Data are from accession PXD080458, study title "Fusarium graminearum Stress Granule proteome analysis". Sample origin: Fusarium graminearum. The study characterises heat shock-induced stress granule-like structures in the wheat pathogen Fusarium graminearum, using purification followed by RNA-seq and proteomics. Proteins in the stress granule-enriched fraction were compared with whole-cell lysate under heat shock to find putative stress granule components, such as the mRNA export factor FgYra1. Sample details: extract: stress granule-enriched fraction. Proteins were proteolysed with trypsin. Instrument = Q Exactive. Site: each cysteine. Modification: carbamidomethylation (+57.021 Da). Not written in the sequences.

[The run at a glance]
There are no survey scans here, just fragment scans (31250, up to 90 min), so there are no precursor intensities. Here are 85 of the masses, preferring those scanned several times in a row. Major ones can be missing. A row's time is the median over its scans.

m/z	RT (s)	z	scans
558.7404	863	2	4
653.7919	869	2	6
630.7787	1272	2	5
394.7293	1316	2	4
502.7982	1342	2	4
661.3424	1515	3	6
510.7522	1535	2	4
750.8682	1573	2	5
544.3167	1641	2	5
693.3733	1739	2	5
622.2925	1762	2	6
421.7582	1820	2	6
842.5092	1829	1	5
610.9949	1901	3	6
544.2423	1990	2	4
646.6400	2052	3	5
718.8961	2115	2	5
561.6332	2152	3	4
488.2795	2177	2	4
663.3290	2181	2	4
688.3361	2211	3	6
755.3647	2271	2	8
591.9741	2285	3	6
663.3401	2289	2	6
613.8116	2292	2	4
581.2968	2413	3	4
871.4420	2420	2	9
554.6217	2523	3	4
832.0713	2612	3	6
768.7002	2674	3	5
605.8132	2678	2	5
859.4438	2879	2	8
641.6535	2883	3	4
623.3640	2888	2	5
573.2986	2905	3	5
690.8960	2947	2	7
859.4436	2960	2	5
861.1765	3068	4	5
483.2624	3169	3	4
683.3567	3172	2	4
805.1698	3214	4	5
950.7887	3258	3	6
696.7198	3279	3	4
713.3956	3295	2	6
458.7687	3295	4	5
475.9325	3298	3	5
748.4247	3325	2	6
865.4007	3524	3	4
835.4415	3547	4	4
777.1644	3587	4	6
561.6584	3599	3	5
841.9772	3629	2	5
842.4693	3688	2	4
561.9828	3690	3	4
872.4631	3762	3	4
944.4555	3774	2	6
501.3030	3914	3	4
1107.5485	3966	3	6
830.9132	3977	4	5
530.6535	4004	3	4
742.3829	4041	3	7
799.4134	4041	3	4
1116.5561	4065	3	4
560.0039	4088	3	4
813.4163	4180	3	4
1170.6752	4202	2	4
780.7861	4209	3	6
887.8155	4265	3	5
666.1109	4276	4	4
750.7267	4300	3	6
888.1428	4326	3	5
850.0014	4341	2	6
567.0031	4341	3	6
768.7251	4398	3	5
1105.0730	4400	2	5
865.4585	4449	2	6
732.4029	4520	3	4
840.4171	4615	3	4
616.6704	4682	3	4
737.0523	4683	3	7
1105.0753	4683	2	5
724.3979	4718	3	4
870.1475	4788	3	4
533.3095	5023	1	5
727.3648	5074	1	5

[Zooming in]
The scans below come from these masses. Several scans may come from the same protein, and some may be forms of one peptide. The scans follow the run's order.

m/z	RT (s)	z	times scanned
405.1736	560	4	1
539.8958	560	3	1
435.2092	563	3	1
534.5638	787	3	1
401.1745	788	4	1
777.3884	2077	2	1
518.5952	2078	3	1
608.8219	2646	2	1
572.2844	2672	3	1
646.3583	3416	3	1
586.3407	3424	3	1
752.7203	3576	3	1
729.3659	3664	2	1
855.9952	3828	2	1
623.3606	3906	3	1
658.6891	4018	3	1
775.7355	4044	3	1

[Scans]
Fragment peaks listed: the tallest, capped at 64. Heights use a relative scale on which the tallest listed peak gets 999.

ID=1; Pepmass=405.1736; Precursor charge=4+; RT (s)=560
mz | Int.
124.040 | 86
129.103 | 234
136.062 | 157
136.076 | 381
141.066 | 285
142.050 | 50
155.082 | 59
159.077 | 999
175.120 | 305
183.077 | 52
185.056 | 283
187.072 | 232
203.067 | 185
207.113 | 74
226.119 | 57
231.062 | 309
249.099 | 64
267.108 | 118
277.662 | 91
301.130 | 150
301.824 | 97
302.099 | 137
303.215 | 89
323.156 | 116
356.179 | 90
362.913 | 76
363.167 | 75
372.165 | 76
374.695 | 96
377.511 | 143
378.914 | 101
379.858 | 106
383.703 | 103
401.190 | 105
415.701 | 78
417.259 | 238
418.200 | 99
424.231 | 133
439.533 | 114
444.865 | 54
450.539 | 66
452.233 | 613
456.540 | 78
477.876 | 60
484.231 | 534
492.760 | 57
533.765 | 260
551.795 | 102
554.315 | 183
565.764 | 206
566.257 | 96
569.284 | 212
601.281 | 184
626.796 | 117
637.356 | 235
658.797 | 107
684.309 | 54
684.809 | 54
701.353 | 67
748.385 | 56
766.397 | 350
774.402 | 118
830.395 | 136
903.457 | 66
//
Proposed peptides:
* DADDAYHEM(ox)HNKR 99%
Peak identities:
  175.120 y1 +R
  303.215 y2 +K
  417.259 y3 +N
  554.315 y4 +H
  277.662 y4(2+)
  701.353 y5 +M(ox)
  830.395 y6 +E
  415.701 y6(2+)
  484.231 y7(2+) +H
  323.156 y7(3+)
  565.764 y8(2+) +Y
  377.511 y8(3+)
  601.281 y9(2+) +A
  401.190 y9(3+)
  658.797 y10(2+) +D
  439.533 y10(3+)
  477.876 y11(3+) +D
  187.072 b2 +DA
  302.099 b3 +D
  637.356 y5-CH4SO
  766.397 y6-CH4SO
  383.703 y6-CH4SO(2+)
  903.457 y7-CH4SO
  452.233 y7-CH4SO(2+)
  533.765 y8-CH4SO(2+)
  569.284 y9-CH4SO(2+)
  626.796 y10-CH4SO(2+)
  159.077 a2
  203.067 internal DD-CO
  231.062 internal DD
  249.099 internal HE-H2O
  267.108 internal HE
  301.130 internal YH
  372.165 internal AYH
  136.076 imm(Y)

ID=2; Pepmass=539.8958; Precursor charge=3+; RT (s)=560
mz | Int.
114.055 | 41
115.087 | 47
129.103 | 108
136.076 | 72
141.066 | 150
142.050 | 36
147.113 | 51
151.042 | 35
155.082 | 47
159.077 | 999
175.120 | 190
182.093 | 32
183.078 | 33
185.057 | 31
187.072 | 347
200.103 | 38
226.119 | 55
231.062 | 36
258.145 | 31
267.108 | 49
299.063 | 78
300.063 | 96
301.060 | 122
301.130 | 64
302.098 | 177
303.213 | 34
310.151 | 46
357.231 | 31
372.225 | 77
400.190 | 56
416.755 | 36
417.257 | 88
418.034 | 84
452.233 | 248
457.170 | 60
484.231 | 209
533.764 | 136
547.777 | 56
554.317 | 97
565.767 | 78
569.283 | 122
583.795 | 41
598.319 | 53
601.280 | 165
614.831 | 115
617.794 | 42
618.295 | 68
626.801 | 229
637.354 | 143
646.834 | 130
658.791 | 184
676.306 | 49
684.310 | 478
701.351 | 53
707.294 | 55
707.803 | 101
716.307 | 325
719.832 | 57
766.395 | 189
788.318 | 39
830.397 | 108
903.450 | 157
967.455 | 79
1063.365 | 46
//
Same neutral mass as scan 1, at another charge and at about the same time. The peaks in common include scan 1's y3, y4, y5, y6, y7(2+), y8(2+), y9(2+) and y10(2+).
Proposed peptides:
* DADDAYHEM(ox)HNKR 99%
Peak identities:
  175.120 y1 +R
  303.213 y2 +K
  417.257 y3 +N
  554.317 y4 +H
  701.351 y5 +M(ox)
  830.397 y6 +E
  967.455 y7 +H
  484.231 y7(2+)
  565.767 y8(2+) +Y
  601.280 y9(2+) +A
  658.791 y10(2+) +D
  716.307 y11(2+) +D
  187.072 b2 +DA
  302.098 b3 +D
  637.354 y5-CH4SO
  766.395 y6-CH4SO
  903.450 y7-CH4SO
  452.233 y7-CH4SO(2+)
  533.764 y8-CH4SO(2+)
  569.283 y9-CH4SO(2+)
  684.310 y11-CH4SO(2+)
  159.077 a2
  231.062 internal DD
  267.108 internal HE
  301.130 internal YH
  136.076 imm(Y)

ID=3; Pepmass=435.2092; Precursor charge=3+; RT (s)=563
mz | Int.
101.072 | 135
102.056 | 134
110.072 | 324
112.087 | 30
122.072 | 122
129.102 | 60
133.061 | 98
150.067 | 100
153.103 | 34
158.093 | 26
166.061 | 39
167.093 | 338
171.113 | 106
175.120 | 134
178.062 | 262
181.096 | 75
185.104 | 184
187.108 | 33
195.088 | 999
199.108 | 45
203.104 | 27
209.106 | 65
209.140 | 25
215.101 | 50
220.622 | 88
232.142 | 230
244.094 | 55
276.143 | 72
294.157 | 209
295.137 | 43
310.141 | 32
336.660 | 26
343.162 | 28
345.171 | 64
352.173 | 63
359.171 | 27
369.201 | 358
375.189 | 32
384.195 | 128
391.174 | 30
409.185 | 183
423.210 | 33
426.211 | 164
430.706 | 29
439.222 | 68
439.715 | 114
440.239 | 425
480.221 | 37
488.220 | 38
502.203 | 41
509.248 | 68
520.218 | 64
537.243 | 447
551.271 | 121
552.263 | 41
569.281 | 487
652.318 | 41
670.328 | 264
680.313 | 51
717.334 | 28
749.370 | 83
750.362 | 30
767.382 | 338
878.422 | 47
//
Proposed peptides:
* GHVDQPTEAHGR 99%
Peak identities:
  175.120 y1 +R
  232.142 y2 +G
  369.201 y3 +H
  185.104 y3(2+)
  440.239 y4 +A
  220.622 y4(2+)
  569.281 y5 +E
  670.328 y6 +T
  767.382 y7 +P
  384.195 y7(2+)
  195.088 b2 +GH
  294.157 b3 +V
  409.185 b4 +D
  537.243 b5 +Q
  158.093 y1-NH3
  352.173 y3-NH3
  423.210 y4-NH3
  551.271 y5-H2O
  652.318 y6-H2O
  749.370 y7-H2O
  750.362 y7-NH3
  375.189 y7-H2O(2+)
  878.422 y8-NH3
  439.222 y8-H2O(2+)
  439.715 y8-NH3(2+)
  391.174 b4-H2O
  520.218 b5-NH3
  717.334 b7-H2O
  359.171 b7-H2O(2+)
  167.093 a2
  509.248 a5
  171.113 internal PT-CO
  181.096 internal PT-H2O
  187.108 internal VD-CO
  199.108 internal PT
  215.101 internal VD
  244.094 internal DQ
  343.162 internal VDQ
  480.221 internal HVDQ
  101.072 imm(Q)
  102.056 imm(E)
  110.072 imm(H)
  112.087 imm(R-NH3)

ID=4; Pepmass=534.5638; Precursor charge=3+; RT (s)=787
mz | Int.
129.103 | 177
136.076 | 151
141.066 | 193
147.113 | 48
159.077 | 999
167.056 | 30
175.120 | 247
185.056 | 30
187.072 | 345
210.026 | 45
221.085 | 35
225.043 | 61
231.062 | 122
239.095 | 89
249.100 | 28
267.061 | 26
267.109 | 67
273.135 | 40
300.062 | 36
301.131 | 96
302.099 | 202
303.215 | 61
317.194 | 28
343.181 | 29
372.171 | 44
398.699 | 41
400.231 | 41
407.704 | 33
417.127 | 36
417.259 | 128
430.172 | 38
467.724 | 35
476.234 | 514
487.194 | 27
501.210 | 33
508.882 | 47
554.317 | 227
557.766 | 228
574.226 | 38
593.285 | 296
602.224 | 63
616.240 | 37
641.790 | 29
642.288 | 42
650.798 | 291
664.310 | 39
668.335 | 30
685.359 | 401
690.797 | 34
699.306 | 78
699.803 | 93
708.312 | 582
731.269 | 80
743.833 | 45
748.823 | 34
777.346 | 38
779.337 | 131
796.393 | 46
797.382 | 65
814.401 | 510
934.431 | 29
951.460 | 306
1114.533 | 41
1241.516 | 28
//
Relative to scan 1, the neutral mass is about 16.00 Da lighter. Recurring here: that scan's b2, b3, y1, y2, y3 and y4. Shifted by that mass, divided by the ion's charge: scan 1's y5 to 685.359, y6 to 814.401, y6(2+) to 407.704, y7(2+) to 476.234, y8(2+) to 557.766.
Proposed peptides:
* DADDAYHEMHNKR 99%
Peak identities:
  175.120 y1 +R
  303.215 y2 +K
  417.259 y3 +N
  554.317 y4 +H
  685.359 y5 +M
  343.181 y5(2+)
  814.401 y6 +E
  407.704 y6(2+)
  951.460 y7 +H
  476.234 y7(2+)
  1114.533 y8 +Y
  557.766 y8(2+)
  593.285 y9(2+) +A
  650.798 y10(2+) +D
  708.312 y11(2+) +D
  743.833 y12(2+) +A
  187.072 b2 +DA
  302.099 b3 +D
  417.127 b4 +D
  400.231 y3-NH3
  668.335 y5-NH3
  796.393 y6-H2O
  797.382 y6-NH3
  398.699 y6-H2O(2+)
  934.431 y7-NH3
  467.724 y7-NH3(2+)
  641.790 y10-H2O(2+)
  642.288 y10-NH3(2+)
  699.306 y11-H2O(2+)
  699.803 y11-NH3(2+)
  159.077 a2
  231.062 internal DD
  249.100 internal HE-H2O
  267.109 internal HE
  273.135 internal YH-CO
  301.131 internal YH
  372.171 internal AYH
  430.172 internal YHE
  487.194 internal DAYH
  501.210 internal AYHE
  136.076 imm(Y)

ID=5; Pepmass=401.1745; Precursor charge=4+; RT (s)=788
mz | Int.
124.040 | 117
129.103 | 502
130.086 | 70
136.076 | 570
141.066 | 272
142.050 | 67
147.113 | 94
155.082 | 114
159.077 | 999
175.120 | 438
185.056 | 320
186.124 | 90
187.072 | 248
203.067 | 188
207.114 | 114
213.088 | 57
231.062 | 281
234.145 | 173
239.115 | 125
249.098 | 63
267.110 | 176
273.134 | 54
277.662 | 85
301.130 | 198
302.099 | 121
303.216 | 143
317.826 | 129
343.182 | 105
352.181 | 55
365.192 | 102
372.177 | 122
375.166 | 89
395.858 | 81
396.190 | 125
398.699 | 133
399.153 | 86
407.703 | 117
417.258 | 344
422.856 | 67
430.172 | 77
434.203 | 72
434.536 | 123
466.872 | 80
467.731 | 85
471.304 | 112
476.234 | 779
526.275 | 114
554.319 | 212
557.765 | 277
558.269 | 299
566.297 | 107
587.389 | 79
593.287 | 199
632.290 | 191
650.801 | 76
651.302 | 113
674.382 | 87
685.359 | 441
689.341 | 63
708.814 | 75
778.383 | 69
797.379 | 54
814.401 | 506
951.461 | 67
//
The same neutral mass as scan 4, in a different charge state and at about the same time. Shared peaks include scan 4's y5(2+), y6, y6(2+), y7, y7(2+), y8(2+), y9(2+) and y10(2+).
Proposed peptides:
* DADDAYHEMHNKR 99%
Peak identities:
  175.120 y1 +R
  303.216 y2 +K
  417.258 y3 +N
  554.319 y4 +H
  277.662 y4(2+)
  685.359 y5 +M
  343.182 y5(2+)
  814.401 y6 +E
  407.703 y6(2+)
  951.461 y7 +H
  476.234 y7(2+)
  317.826 y7(3+)
  557.765 y8(2+) +Y
  372.177 y8(3+)
  593.287 y9(2+) +A
  395.858 y9(3+)
  650.801 y10(2+) +D
  434.203 y10(3+)
  187.072 b2 +DA
  302.099 b3 +D
  797.379 y6-NH3
  398.699 y6-H2O(2+)
  159.077 a2
  203.067 internal DD-CO
  231.062 internal DD
  239.115 internal HE-CO
  249.098 internal HE-H2O
  267.110 internal HE
  273.134 internal YH-CO
  301.130 internal YH
  430.172 internal YHE
  136.076 imm(Y)
  558.269 y8(2+) 13C
  651.302 y10(2+) 13C

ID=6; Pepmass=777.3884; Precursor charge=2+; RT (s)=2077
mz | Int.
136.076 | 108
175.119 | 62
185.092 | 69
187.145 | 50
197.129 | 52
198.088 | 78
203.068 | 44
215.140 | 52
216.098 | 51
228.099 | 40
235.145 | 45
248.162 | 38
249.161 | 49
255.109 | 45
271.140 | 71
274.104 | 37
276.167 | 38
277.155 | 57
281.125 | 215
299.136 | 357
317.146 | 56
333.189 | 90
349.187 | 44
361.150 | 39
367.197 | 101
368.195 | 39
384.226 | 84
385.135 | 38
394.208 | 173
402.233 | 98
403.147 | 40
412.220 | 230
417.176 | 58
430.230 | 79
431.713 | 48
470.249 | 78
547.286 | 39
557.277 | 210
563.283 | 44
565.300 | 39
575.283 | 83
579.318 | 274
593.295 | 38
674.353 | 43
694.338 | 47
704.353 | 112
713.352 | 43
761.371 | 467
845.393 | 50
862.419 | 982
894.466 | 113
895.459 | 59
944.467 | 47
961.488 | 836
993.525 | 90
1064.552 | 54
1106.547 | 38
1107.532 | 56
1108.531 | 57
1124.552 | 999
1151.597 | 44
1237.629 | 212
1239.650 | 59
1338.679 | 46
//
Proposed peptides:
* GGTTLYVTGFSHGTR 99%
Peak identities:
  175.119 y1 +R
  276.167 y2 +T
  333.189 y3 +G
  470.249 y4 +H
  557.277 y5 +S
  704.353 y6 +F
  761.371 y7 +G
  862.419 y8 +T
  431.713 y8(2+)
  961.488 y9 +V
  1124.552 y10 +Y
  1237.629 y11 +L
  1338.679 y12 +T
  216.098 b3 +GGT
  317.146 b4 +T
  430.230 b5 +L
  593.295 b6 +Y
  845.393 y8-NH3
  944.467 y9-NH3
  1106.547 y10-H2O
  1107.532 y10-NH3
  198.088 b3-H2O
  299.136 b4-H2O
  412.220 b5-H2O
  575.283 b6-H2O
  674.353 b7-H2O
  402.233 a5
  565.300 a6
  187.145 internal TL-CO
  197.129 internal TL-H2O
  215.140 internal TL
  249.161 internal LY-CO
  277.155 internal LY
  136.076 imm(Y)
  1108.531 y10-NH3 13C

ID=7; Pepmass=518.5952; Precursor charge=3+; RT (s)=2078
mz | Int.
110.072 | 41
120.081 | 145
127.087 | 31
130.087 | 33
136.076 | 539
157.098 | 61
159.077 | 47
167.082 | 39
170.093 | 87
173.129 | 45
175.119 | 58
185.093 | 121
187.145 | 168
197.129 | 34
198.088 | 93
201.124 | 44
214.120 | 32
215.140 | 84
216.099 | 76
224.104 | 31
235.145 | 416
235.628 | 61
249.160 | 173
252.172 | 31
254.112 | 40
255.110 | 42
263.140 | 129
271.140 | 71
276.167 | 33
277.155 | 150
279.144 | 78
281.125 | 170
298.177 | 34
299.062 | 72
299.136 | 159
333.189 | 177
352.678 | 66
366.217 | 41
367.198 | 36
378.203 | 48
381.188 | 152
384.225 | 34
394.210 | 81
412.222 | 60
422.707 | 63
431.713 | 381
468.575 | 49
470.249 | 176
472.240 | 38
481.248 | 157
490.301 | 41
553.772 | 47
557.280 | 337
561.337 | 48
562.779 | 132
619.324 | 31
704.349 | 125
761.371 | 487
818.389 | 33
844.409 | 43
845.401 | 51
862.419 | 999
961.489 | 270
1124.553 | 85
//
The same neutral mass as scan 6, in a different charge state and at about the same time. The peaks in common include scan 6's y4, y5, y6, y7, y8, y8(2+), y9 and y10.
Proposed peptides:
* GGTTLYVTGFSHGTR 99%
Peak identities:
  175.119 y1 +R
  276.167 y2 +T
  333.189 y3 +G
  470.249 y4 +H
  235.628 y4(2+)
  557.280 y5 +S
  279.144 y5(2+)
  704.349 y6 +F
  352.678 y6(2+)
  761.371 y7 +G
  381.188 y7(2+)
  862.419 y8 +T
  431.713 y8(2+)
  961.489 y9 +V
  481.248 y9(2+)
  1124.553 y10 +Y
  562.779 y10(2+)
  619.324 y11(2+) +L
  216.099 b3 +GGT
  844.409 y8-H2O
  422.707 y8-H2O(2+)
  472.240 y9-H2O(2+)
  553.772 y10-H2O(2+)
  198.088 b3-H2O
  299.136 b4-H2O
  412.222 b5-H2O
  159.077 internal GT
  173.129 internal VT-CO
  187.145 internal TL-CO
  197.129 internal TL-H2O
  201.124 internal VT
  215.140 internal TL
  235.145 internal YV-CO
  249.160 internal LY-CO
  263.140 internal YV
  277.155 internal LY
  378.203 internal TLY
  110.072 imm(H)
  120.081 imm(F)
  136.076 imm(Y)

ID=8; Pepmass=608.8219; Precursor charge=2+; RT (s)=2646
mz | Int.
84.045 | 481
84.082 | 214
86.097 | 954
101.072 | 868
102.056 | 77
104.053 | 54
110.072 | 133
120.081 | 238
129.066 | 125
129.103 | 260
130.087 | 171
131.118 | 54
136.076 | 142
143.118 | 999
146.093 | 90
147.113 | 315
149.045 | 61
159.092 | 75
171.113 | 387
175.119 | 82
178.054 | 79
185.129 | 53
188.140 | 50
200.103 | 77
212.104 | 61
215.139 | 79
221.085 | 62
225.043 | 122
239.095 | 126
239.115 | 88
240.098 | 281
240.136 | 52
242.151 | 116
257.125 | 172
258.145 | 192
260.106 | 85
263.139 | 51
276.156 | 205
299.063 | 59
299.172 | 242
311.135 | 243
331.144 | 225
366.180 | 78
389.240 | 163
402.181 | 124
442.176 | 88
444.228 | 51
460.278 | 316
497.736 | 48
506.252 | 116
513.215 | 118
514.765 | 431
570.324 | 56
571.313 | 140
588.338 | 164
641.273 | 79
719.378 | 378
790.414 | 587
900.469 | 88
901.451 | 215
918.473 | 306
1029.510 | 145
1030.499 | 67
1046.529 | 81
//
Proposed peptides:
* GLQQAMQALEK 99%
Peak identities:
  147.113 y1 +K
  276.156 y2 +E
  389.240 y3 +L
  460.278 y4 +A
  588.338 y5 +Q
  719.378 y6 +M
  790.414 y7 +A
  918.473 y8 +Q
  1046.529 y9 +Q
  171.113 b2 +GL
  299.172 b3 +Q
  129.103 y1-H2O
  130.087 y1-NH3
  258.145 y2-H2O
  570.324 y5-H2O
  571.313 y5-NH3
  900.469 y8-H2O
  901.451 y8-NH3
  1029.510 y9-NH3
  514.765 y9-H2O(2+)
  143.118 a2
  185.129 internal AL
  200.103 internal QA
  242.151 internal LQ
  257.125 internal QQ
  260.106 internal MQ
  331.144 internal QAM
  402.181 internal AMQA
  444.228 internal MQAL
  84.045 imm(E-H2O)
  84.082 imm(K-NH3)
  86.097 imm(L/I)
  101.072 imm(Q)
  102.056 imm(E)
  104.053 imm(M)

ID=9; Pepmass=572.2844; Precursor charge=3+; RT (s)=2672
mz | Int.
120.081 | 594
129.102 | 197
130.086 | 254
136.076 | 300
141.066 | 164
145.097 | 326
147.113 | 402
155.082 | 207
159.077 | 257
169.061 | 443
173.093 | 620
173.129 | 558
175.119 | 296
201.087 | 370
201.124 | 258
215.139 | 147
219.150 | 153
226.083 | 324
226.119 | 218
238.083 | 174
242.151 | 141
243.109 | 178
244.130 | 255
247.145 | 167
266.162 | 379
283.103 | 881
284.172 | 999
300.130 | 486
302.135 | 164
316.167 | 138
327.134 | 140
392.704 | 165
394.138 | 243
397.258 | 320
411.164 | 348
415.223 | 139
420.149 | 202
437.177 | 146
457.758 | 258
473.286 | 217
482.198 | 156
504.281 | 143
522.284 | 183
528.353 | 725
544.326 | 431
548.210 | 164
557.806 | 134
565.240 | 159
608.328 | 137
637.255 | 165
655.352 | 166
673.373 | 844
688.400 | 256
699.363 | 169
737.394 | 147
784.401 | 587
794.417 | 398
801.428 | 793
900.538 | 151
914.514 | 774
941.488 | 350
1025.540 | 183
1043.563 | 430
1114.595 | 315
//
Proposed peptides:
* EGNQATAELQEFIHK 99%
Peak identities:
  147.113 y1 +K
  284.172 y2 +H
  397.258 y3 +I
  544.326 y4 +F
  673.373 y5 +E
  801.428 y6 +Q
  914.514 y7 +L
  457.758 y7(2+)
  1043.563 y8 +E
  522.284 y8(2+)
  1114.595 y9 +A
  557.806 y9(2+)
  608.328 y10(2+) +T
  129.102 y1-H2O
  130.086 y1-NH3
  266.162 y2-H2O
  655.352 y5-H2O
  784.401 y6-NH3
  392.704 y6-NH3(2+)
  1025.540 y8-H2O
  699.363 y12-NH3(2+)
  169.061 b2-H2O
  283.103 b3-H2O
  411.164 b4-H2O
  482.198 b5-H2O
  159.077 a2
  145.097 internal AT-CO
  155.082 internal AT-H2O
  173.093 internal AT
  201.087 internal AE
  226.119 internal ATA-H2O
  242.151 internal LQ
  243.109 internal NQ
  244.130 internal ATA
  300.130 internal GNQ
  302.135 internal TAE
  415.223 internal TAEL
  120.081 imm(F)

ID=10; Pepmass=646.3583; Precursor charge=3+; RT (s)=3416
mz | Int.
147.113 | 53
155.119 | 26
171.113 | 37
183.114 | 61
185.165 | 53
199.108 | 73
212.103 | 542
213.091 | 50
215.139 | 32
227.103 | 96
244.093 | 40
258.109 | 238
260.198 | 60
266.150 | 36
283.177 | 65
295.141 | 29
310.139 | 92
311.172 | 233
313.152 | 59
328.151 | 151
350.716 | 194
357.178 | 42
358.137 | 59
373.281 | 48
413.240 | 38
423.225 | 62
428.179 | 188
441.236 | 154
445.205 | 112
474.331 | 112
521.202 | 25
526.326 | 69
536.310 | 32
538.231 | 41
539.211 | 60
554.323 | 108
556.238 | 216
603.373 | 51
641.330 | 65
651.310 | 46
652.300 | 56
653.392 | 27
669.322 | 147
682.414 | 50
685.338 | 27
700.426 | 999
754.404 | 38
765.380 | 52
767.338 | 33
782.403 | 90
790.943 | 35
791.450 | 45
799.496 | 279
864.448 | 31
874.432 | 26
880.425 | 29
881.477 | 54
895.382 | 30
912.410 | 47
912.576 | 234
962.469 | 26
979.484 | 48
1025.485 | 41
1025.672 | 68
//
Proposed peptides: no confident match

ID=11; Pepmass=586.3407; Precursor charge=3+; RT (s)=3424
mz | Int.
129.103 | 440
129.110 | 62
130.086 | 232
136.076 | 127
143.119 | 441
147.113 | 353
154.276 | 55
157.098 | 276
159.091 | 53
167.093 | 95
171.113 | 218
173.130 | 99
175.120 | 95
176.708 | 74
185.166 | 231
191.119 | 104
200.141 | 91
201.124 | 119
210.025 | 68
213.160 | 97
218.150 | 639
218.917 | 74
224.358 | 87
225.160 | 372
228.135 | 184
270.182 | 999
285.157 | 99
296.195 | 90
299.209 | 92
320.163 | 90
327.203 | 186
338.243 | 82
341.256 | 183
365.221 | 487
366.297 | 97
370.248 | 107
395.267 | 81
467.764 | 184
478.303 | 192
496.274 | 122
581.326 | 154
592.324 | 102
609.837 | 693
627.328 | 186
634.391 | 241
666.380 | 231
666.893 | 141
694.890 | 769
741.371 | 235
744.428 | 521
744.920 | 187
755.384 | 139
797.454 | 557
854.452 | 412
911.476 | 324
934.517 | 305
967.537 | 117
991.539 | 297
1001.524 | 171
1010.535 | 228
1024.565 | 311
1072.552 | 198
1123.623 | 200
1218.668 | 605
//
Proposed peptides:
* VGIVGIGGLGHYGVIFAK 99%
Peak identities:
  147.113 y1 +K
  218.150 y2 +A
  365.221 y3 +F
  478.303 y4 +I
  634.391 y6 +GV
  797.454 y7 +Y
  934.517 y8 +H
  467.764 y8(2+)
  991.539 y9 +G
  496.274 y9(2+)
  581.326 y11(2+) +GL
  1218.668 y12 +G
  609.837 y12(2+)
  666.380 y13(2+) +I
  694.890 y14(2+) +G
  744.428 y15(2+) +V
  157.098 b2 +VG
  270.182 b3 +I
  1123.623 b12
  130.086 y1-NH3
  200.141 y2-H2O
  201.124 y2-NH3
  129.103 a2
  143.119 internal GI-CO
  171.113 internal GI
  185.166 internal IV-CO
  213.160 internal IV
  228.135 internal GIG
  285.157 internal GIGG
  320.163 internal YGV
  327.203 internal GIVG
  136.076 imm(Y)

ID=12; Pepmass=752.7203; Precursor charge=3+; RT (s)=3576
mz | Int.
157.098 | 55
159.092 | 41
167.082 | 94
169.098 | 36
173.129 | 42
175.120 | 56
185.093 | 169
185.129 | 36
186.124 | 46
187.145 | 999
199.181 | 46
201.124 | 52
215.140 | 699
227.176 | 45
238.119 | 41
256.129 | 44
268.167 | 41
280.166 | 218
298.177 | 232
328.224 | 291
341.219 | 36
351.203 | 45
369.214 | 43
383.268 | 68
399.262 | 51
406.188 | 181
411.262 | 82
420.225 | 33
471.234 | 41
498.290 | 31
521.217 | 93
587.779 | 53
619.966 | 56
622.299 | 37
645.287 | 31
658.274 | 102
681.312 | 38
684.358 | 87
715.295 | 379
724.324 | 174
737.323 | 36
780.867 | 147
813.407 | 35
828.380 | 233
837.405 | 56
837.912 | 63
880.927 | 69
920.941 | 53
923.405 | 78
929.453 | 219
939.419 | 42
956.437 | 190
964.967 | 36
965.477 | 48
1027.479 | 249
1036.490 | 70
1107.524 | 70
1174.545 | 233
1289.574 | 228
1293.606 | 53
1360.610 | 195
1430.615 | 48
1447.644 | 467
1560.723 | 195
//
Proposed peptides:
* TIIAPSILSADFAQLGHDCAR 99%
Peak identities:
  175.120 y1 +R
  406.188 y3 +CA
  521.217 y4 +D
  658.274 y5 +H
  715.295 y6 +G
  828.380 y7 +L
  956.437 y8 +Q
  1027.479 y9 +A
  1174.545 y10 +F
  587.779 y10(2+)
  1289.574 y11 +D
  645.287 y11(2+)
  1360.610 y12 +A
  1447.644 y13 +S
  724.324 y13(2+)
  1560.723 y14 +L
  780.867 y14(2+)
  837.405 y15(2+) +I
  880.927 y16(2+) +S
  929.453 y17(2+) +P
  964.967 y18(2+) +A
  215.140 b2 +TI
  328.224 b3 +I
  399.262 b4 +A
  939.419 y8-NH3
  1430.615 y13-NH3
  920.941 y17-NH3(2+)
  187.145 a2
  157.098 internal PS-CO
  167.082 internal PS-H2O
  169.098 internal AP
  173.129 internal SI-CO
  185.093 internal PS
  185.129 internal IA
  199.181 internal II-CO
  201.124 internal SI
  227.176 internal II
  238.119 internal APS-H2O
  256.129 internal APS
  280.166 internal PSI-H2O
  298.177 internal PSI
  369.214 internal IAPS
  411.262 internal PSIL
  498.290 internal PSILS
  837.912 y15(2+) 13C
  965.477 y18(2+) 13C

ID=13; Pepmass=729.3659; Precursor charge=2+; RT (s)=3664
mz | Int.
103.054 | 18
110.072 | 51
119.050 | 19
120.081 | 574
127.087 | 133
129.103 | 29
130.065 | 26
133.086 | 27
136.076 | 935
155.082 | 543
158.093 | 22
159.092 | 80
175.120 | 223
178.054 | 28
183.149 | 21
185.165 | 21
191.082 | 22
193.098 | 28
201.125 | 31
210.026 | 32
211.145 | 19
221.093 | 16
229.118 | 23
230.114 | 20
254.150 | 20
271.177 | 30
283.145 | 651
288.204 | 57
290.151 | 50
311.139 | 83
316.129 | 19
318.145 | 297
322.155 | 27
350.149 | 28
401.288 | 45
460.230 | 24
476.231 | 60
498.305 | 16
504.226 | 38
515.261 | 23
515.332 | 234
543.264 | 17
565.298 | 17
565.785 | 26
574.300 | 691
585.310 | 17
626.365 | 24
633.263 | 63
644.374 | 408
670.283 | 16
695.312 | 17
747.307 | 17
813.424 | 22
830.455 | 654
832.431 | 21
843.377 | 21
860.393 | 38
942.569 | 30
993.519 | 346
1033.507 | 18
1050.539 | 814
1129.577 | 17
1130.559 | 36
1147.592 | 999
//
Proposed peptides:
* FYPGYWENLLR 99%
Peak identities:
  175.120 y1 +R
  288.204 y2 +L
  401.288 y3 +L
  515.332 y4 +N
  644.374 y5 +E
  830.455 y6 +W
  993.519 y7 +Y
  1050.539 y8 +G
  1147.592 y9 +P
  574.300 y9(2+)
  311.139 b2 +FY
  158.093 y1-NH3
  271.177 y2-NH3
  498.305 y4-NH3
  626.365 y5-H2O
  813.424 y6-NH3
  1033.507 y8-NH3
  1129.577 y9-H2O
  1130.559 y9-NH3
  565.298 y9-H2O(2+)
  565.785 y9-NH3(2+)
  283.145 a2
  127.087 internal PG-CO
  155.082 internal PG
  193.098 internal GY-CO
  221.093 internal GY
  316.129 internal WE
  318.145 internal YPG
  322.155 internal YW-CO
  350.149 internal YW
  504.226 internal PGYW
  747.307 internal PGYWEN
  120.081 imm(F)
  136.076 imm(Y)
  159.092 imm(W)

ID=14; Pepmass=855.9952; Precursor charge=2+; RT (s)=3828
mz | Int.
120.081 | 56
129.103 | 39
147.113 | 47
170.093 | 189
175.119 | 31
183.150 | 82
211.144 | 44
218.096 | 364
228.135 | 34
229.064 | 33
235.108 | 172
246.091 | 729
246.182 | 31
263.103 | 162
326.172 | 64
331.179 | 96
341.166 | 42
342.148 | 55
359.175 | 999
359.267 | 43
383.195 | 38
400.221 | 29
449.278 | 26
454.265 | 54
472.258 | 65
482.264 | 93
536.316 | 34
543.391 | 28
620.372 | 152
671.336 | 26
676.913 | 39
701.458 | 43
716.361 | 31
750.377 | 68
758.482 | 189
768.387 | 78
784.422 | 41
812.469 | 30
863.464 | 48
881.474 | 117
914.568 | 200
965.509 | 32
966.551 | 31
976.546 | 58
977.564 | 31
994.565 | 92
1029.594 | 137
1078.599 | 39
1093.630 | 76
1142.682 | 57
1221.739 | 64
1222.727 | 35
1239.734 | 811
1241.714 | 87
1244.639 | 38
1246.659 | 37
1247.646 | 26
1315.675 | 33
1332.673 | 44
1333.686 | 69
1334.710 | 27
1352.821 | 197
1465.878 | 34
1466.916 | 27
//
Proposed peptides:
* NMILPLDGVGGTALLVK 99%
Peak identities:
  147.113 y1 +K
  246.182 y2 +V
  359.267 y3 +L
  543.391 y5 +AL
  701.458 y7 +GT
  758.482 y8 +G
  914.568 y10 +GV
  1029.594 y11 +D
  1142.682 y12 +L
  1239.734 y13 +P
  620.372 y13(2+)
  1352.821 y14 +L
  676.913 y14(2+)
  246.091 b2 +NM
  359.175 b3 +I
  472.258 b4 +L
  129.103 y1-H2O
  449.278 y10-NH3(2+)
  229.064 b2-NH3
  341.166 b3-H2O
  342.148 b3-NH3
  1334.710 b14-H2O
  218.096 a2
  331.179 a3
  183.150 internal LP-CO
  211.144 internal LP
  326.172 internal PLD
  383.195 internal PLDG
  482.264 internal PLDGV

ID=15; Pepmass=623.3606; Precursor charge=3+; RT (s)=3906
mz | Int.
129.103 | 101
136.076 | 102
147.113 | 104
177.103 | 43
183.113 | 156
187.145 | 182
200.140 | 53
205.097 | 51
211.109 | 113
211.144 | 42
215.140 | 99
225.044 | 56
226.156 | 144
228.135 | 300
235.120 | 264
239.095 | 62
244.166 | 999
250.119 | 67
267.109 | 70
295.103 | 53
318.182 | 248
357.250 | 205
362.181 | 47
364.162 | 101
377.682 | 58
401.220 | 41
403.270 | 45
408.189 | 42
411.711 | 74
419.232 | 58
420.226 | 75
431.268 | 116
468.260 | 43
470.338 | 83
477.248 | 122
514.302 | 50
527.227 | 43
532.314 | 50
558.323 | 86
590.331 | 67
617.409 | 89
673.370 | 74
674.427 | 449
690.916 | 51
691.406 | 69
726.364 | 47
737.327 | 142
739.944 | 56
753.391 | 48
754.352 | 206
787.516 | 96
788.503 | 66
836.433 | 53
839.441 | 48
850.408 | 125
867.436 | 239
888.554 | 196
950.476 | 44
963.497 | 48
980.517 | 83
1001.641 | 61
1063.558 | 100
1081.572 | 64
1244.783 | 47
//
Proposed peptides:
* LNYPHELITLGFILPK 99%
Peak identities:
  147.113 y1 +K
  244.166 y2 +P
  357.250 y3 +L
  470.338 y4 +I
  617.409 y5 +F
  674.427 y6 +G
  787.516 y7 +L
  888.554 y8 +T
  1001.641 y9 +I
  690.916 y12(2+) +HEL
  228.135 b2 +LN
  754.352 b6
  377.682 b6(2+)
  867.436 b7 +L
  980.517 b8 +I
  1081.572 b9 +T
  129.103 y1-H2O
  226.156 y2-H2O
  211.109 b2-NH3
  737.327 b6-NH3
  850.408 b7-NH3
  963.497 b8-NH3
  1063.558 b9-H2O
  200.140 a2
  839.441 a7
  177.103 internal GF-CO
  187.145 internal IT-CO
  205.097 internal GF
  211.144 internal LP
  215.140 internal IT
  235.120 internal PH
  267.109 internal HE
  318.182 internal LGF
  364.162 internal PHE
  419.232 internal TLGF
  431.268 internal LGFI
  477.248 internal PHEL
  527.227 internal YPHE
  590.331 internal PHELI
  136.076 imm(Y)

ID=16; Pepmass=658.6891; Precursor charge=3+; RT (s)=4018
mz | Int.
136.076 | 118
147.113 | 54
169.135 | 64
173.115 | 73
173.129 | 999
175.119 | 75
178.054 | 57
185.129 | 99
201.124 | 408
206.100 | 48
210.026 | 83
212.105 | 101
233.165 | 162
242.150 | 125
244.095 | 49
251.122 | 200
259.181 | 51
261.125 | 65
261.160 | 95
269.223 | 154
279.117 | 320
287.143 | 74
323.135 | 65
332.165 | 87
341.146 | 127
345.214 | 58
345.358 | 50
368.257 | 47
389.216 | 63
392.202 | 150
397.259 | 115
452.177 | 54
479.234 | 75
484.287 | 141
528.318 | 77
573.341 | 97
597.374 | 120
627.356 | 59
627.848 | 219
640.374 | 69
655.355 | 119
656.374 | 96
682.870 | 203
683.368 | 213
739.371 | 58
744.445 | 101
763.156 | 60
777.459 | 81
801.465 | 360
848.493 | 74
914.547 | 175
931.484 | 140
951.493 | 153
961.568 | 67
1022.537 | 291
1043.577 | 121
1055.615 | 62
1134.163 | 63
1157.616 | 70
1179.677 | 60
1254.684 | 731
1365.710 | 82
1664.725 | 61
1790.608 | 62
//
Proposed peptides:
* SLMFLQPNELGFLSHLK 99%
Peak identities:
  147.113 y1 +K
  397.259 y3 +HL
  484.287 y4 +S
  597.374 y5 +L
  744.445 y6 +F
  801.465 y7 +G
  914.547 y8 +L
  1043.577 y9 +E
  1254.684 y11 +PN
  627.848 y11(2+)
  201.124 b2 +SL
  332.165 b3 +M
  479.234 b4 +F
  931.484 b8
  1365.710 y12-NH3
  682.870 y12-H2O(2+)
  683.368 y12-NH3(2+)
  173.129 a2
  212.105 internal PN
  233.165 internal FL-CO
  242.150 internal LQ
  244.095 internal NE
  251.122 internal MF-CO
  261.160 internal FL
  279.117 internal MF
  323.135 internal PNE-H2O
  341.146 internal PNE
  392.202 internal LMF

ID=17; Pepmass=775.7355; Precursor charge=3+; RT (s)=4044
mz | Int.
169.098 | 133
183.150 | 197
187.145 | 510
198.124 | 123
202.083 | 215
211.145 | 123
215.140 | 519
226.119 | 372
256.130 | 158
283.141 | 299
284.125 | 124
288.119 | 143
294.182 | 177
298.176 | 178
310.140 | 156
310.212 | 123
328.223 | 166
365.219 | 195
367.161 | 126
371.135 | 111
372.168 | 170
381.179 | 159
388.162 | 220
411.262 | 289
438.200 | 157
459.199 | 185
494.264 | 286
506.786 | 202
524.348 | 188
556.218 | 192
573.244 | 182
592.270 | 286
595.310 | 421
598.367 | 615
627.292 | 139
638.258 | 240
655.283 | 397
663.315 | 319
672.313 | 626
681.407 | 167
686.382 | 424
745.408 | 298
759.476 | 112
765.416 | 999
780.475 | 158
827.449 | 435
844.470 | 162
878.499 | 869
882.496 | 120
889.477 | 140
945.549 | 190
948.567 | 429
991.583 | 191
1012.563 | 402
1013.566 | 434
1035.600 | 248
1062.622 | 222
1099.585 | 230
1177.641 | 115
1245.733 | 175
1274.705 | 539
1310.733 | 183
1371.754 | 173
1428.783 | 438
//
Proposed peptides: no reliable match

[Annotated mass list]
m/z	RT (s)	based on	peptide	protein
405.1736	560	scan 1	DADDAYHEM(ox)HNKR	RRM domain-containing protein (A0A2H3GV07)
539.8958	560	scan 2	DADDAYHEM(ox)HNKR	RRM domain-containing protein (A0A2H3GV07)
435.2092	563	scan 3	GHVDQPTEAHGR	Ribulose-phosphate 3-epimerase (A0A9N8WX71)
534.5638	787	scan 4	DADDAYHEMHNKR	RRM domain-containing protein (A0A2H3GV07)
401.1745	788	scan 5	DADDAYHEMHNKR	RRM domain-containing protein (A0A2H3GV07)
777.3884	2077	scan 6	GGTTLYVTGFSHGTR	RRM domain-containing protein (A0A2H3GV07)
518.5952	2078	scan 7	GGTTLYVTGFSHGTR	RRM domain-containing protein (A0A2H3GV07)
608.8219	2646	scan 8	GLQQAMQALEK	alcohol dehydrogenase (NADP(+)) (A0A2H3FIE7)
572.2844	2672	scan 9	EGNQATAELQEFIHK	Uncharacterized protein (A0A2H3FHR2)
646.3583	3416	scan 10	no label	-
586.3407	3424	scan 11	VGIVGIGGLGHYGVIFAK	alcohol dehydrogenase (NADP(+)) (A0A2H3FIE7)
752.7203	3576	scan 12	TIIAPSILSADFAQLGHDCAR	Ribulose-phosphate 3-epimerase (A0A9N8WX71)
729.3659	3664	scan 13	FYPGYWENLLR	Uncharacterized protein (A0A2H3FHR2)
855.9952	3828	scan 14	NMILPLDGVGGTALLVK	Uncharacterized protein (A0A2H3FHR2)
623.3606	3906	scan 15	LNYPHELITLGFILPK	Uncharacterized protein (A0A2H3FHR2)
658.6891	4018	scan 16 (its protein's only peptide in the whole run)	SLMFLQPNELGFLSHLK	HAS1 (rests on one peptide)
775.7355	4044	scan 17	no label	-

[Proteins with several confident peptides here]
- Scans 1, 2, 4, 5, 6 and 7: 2 peptides of RRM domain-containing protein (FUG_LOCUS179159, A0A2H3GV07, Gibberella zeae). These scans cover residues 4-18 and 58-70 of its 195 residues.
- Scans 3 and 12: 2 peptides of Ribulose-phosphate 3-epimerase (MDCFG202_LOCUS496159, A0A9N8WX71, Gibberella zeae). These scans cover residues 5-25 and 59-70 of its 887 residues.
- Scans 8 and 11: 2 peptides of alcohol dehydrogenase (NADP(+)) (FUG_LOCUS103806, A0A2H3FIE7, Gibberella zeae). These scans cover residues 183-200 and 332-342 of its 360 residues.
- Scans 9, 13, 14 and 15: 4 peptides of Uncharacterized protein (FUG_LOCUS477310, A0A2H3FHR2, Gibberella zeae). These scans cover residues 107-133, 136-150 and 311-327 of its 375 residues.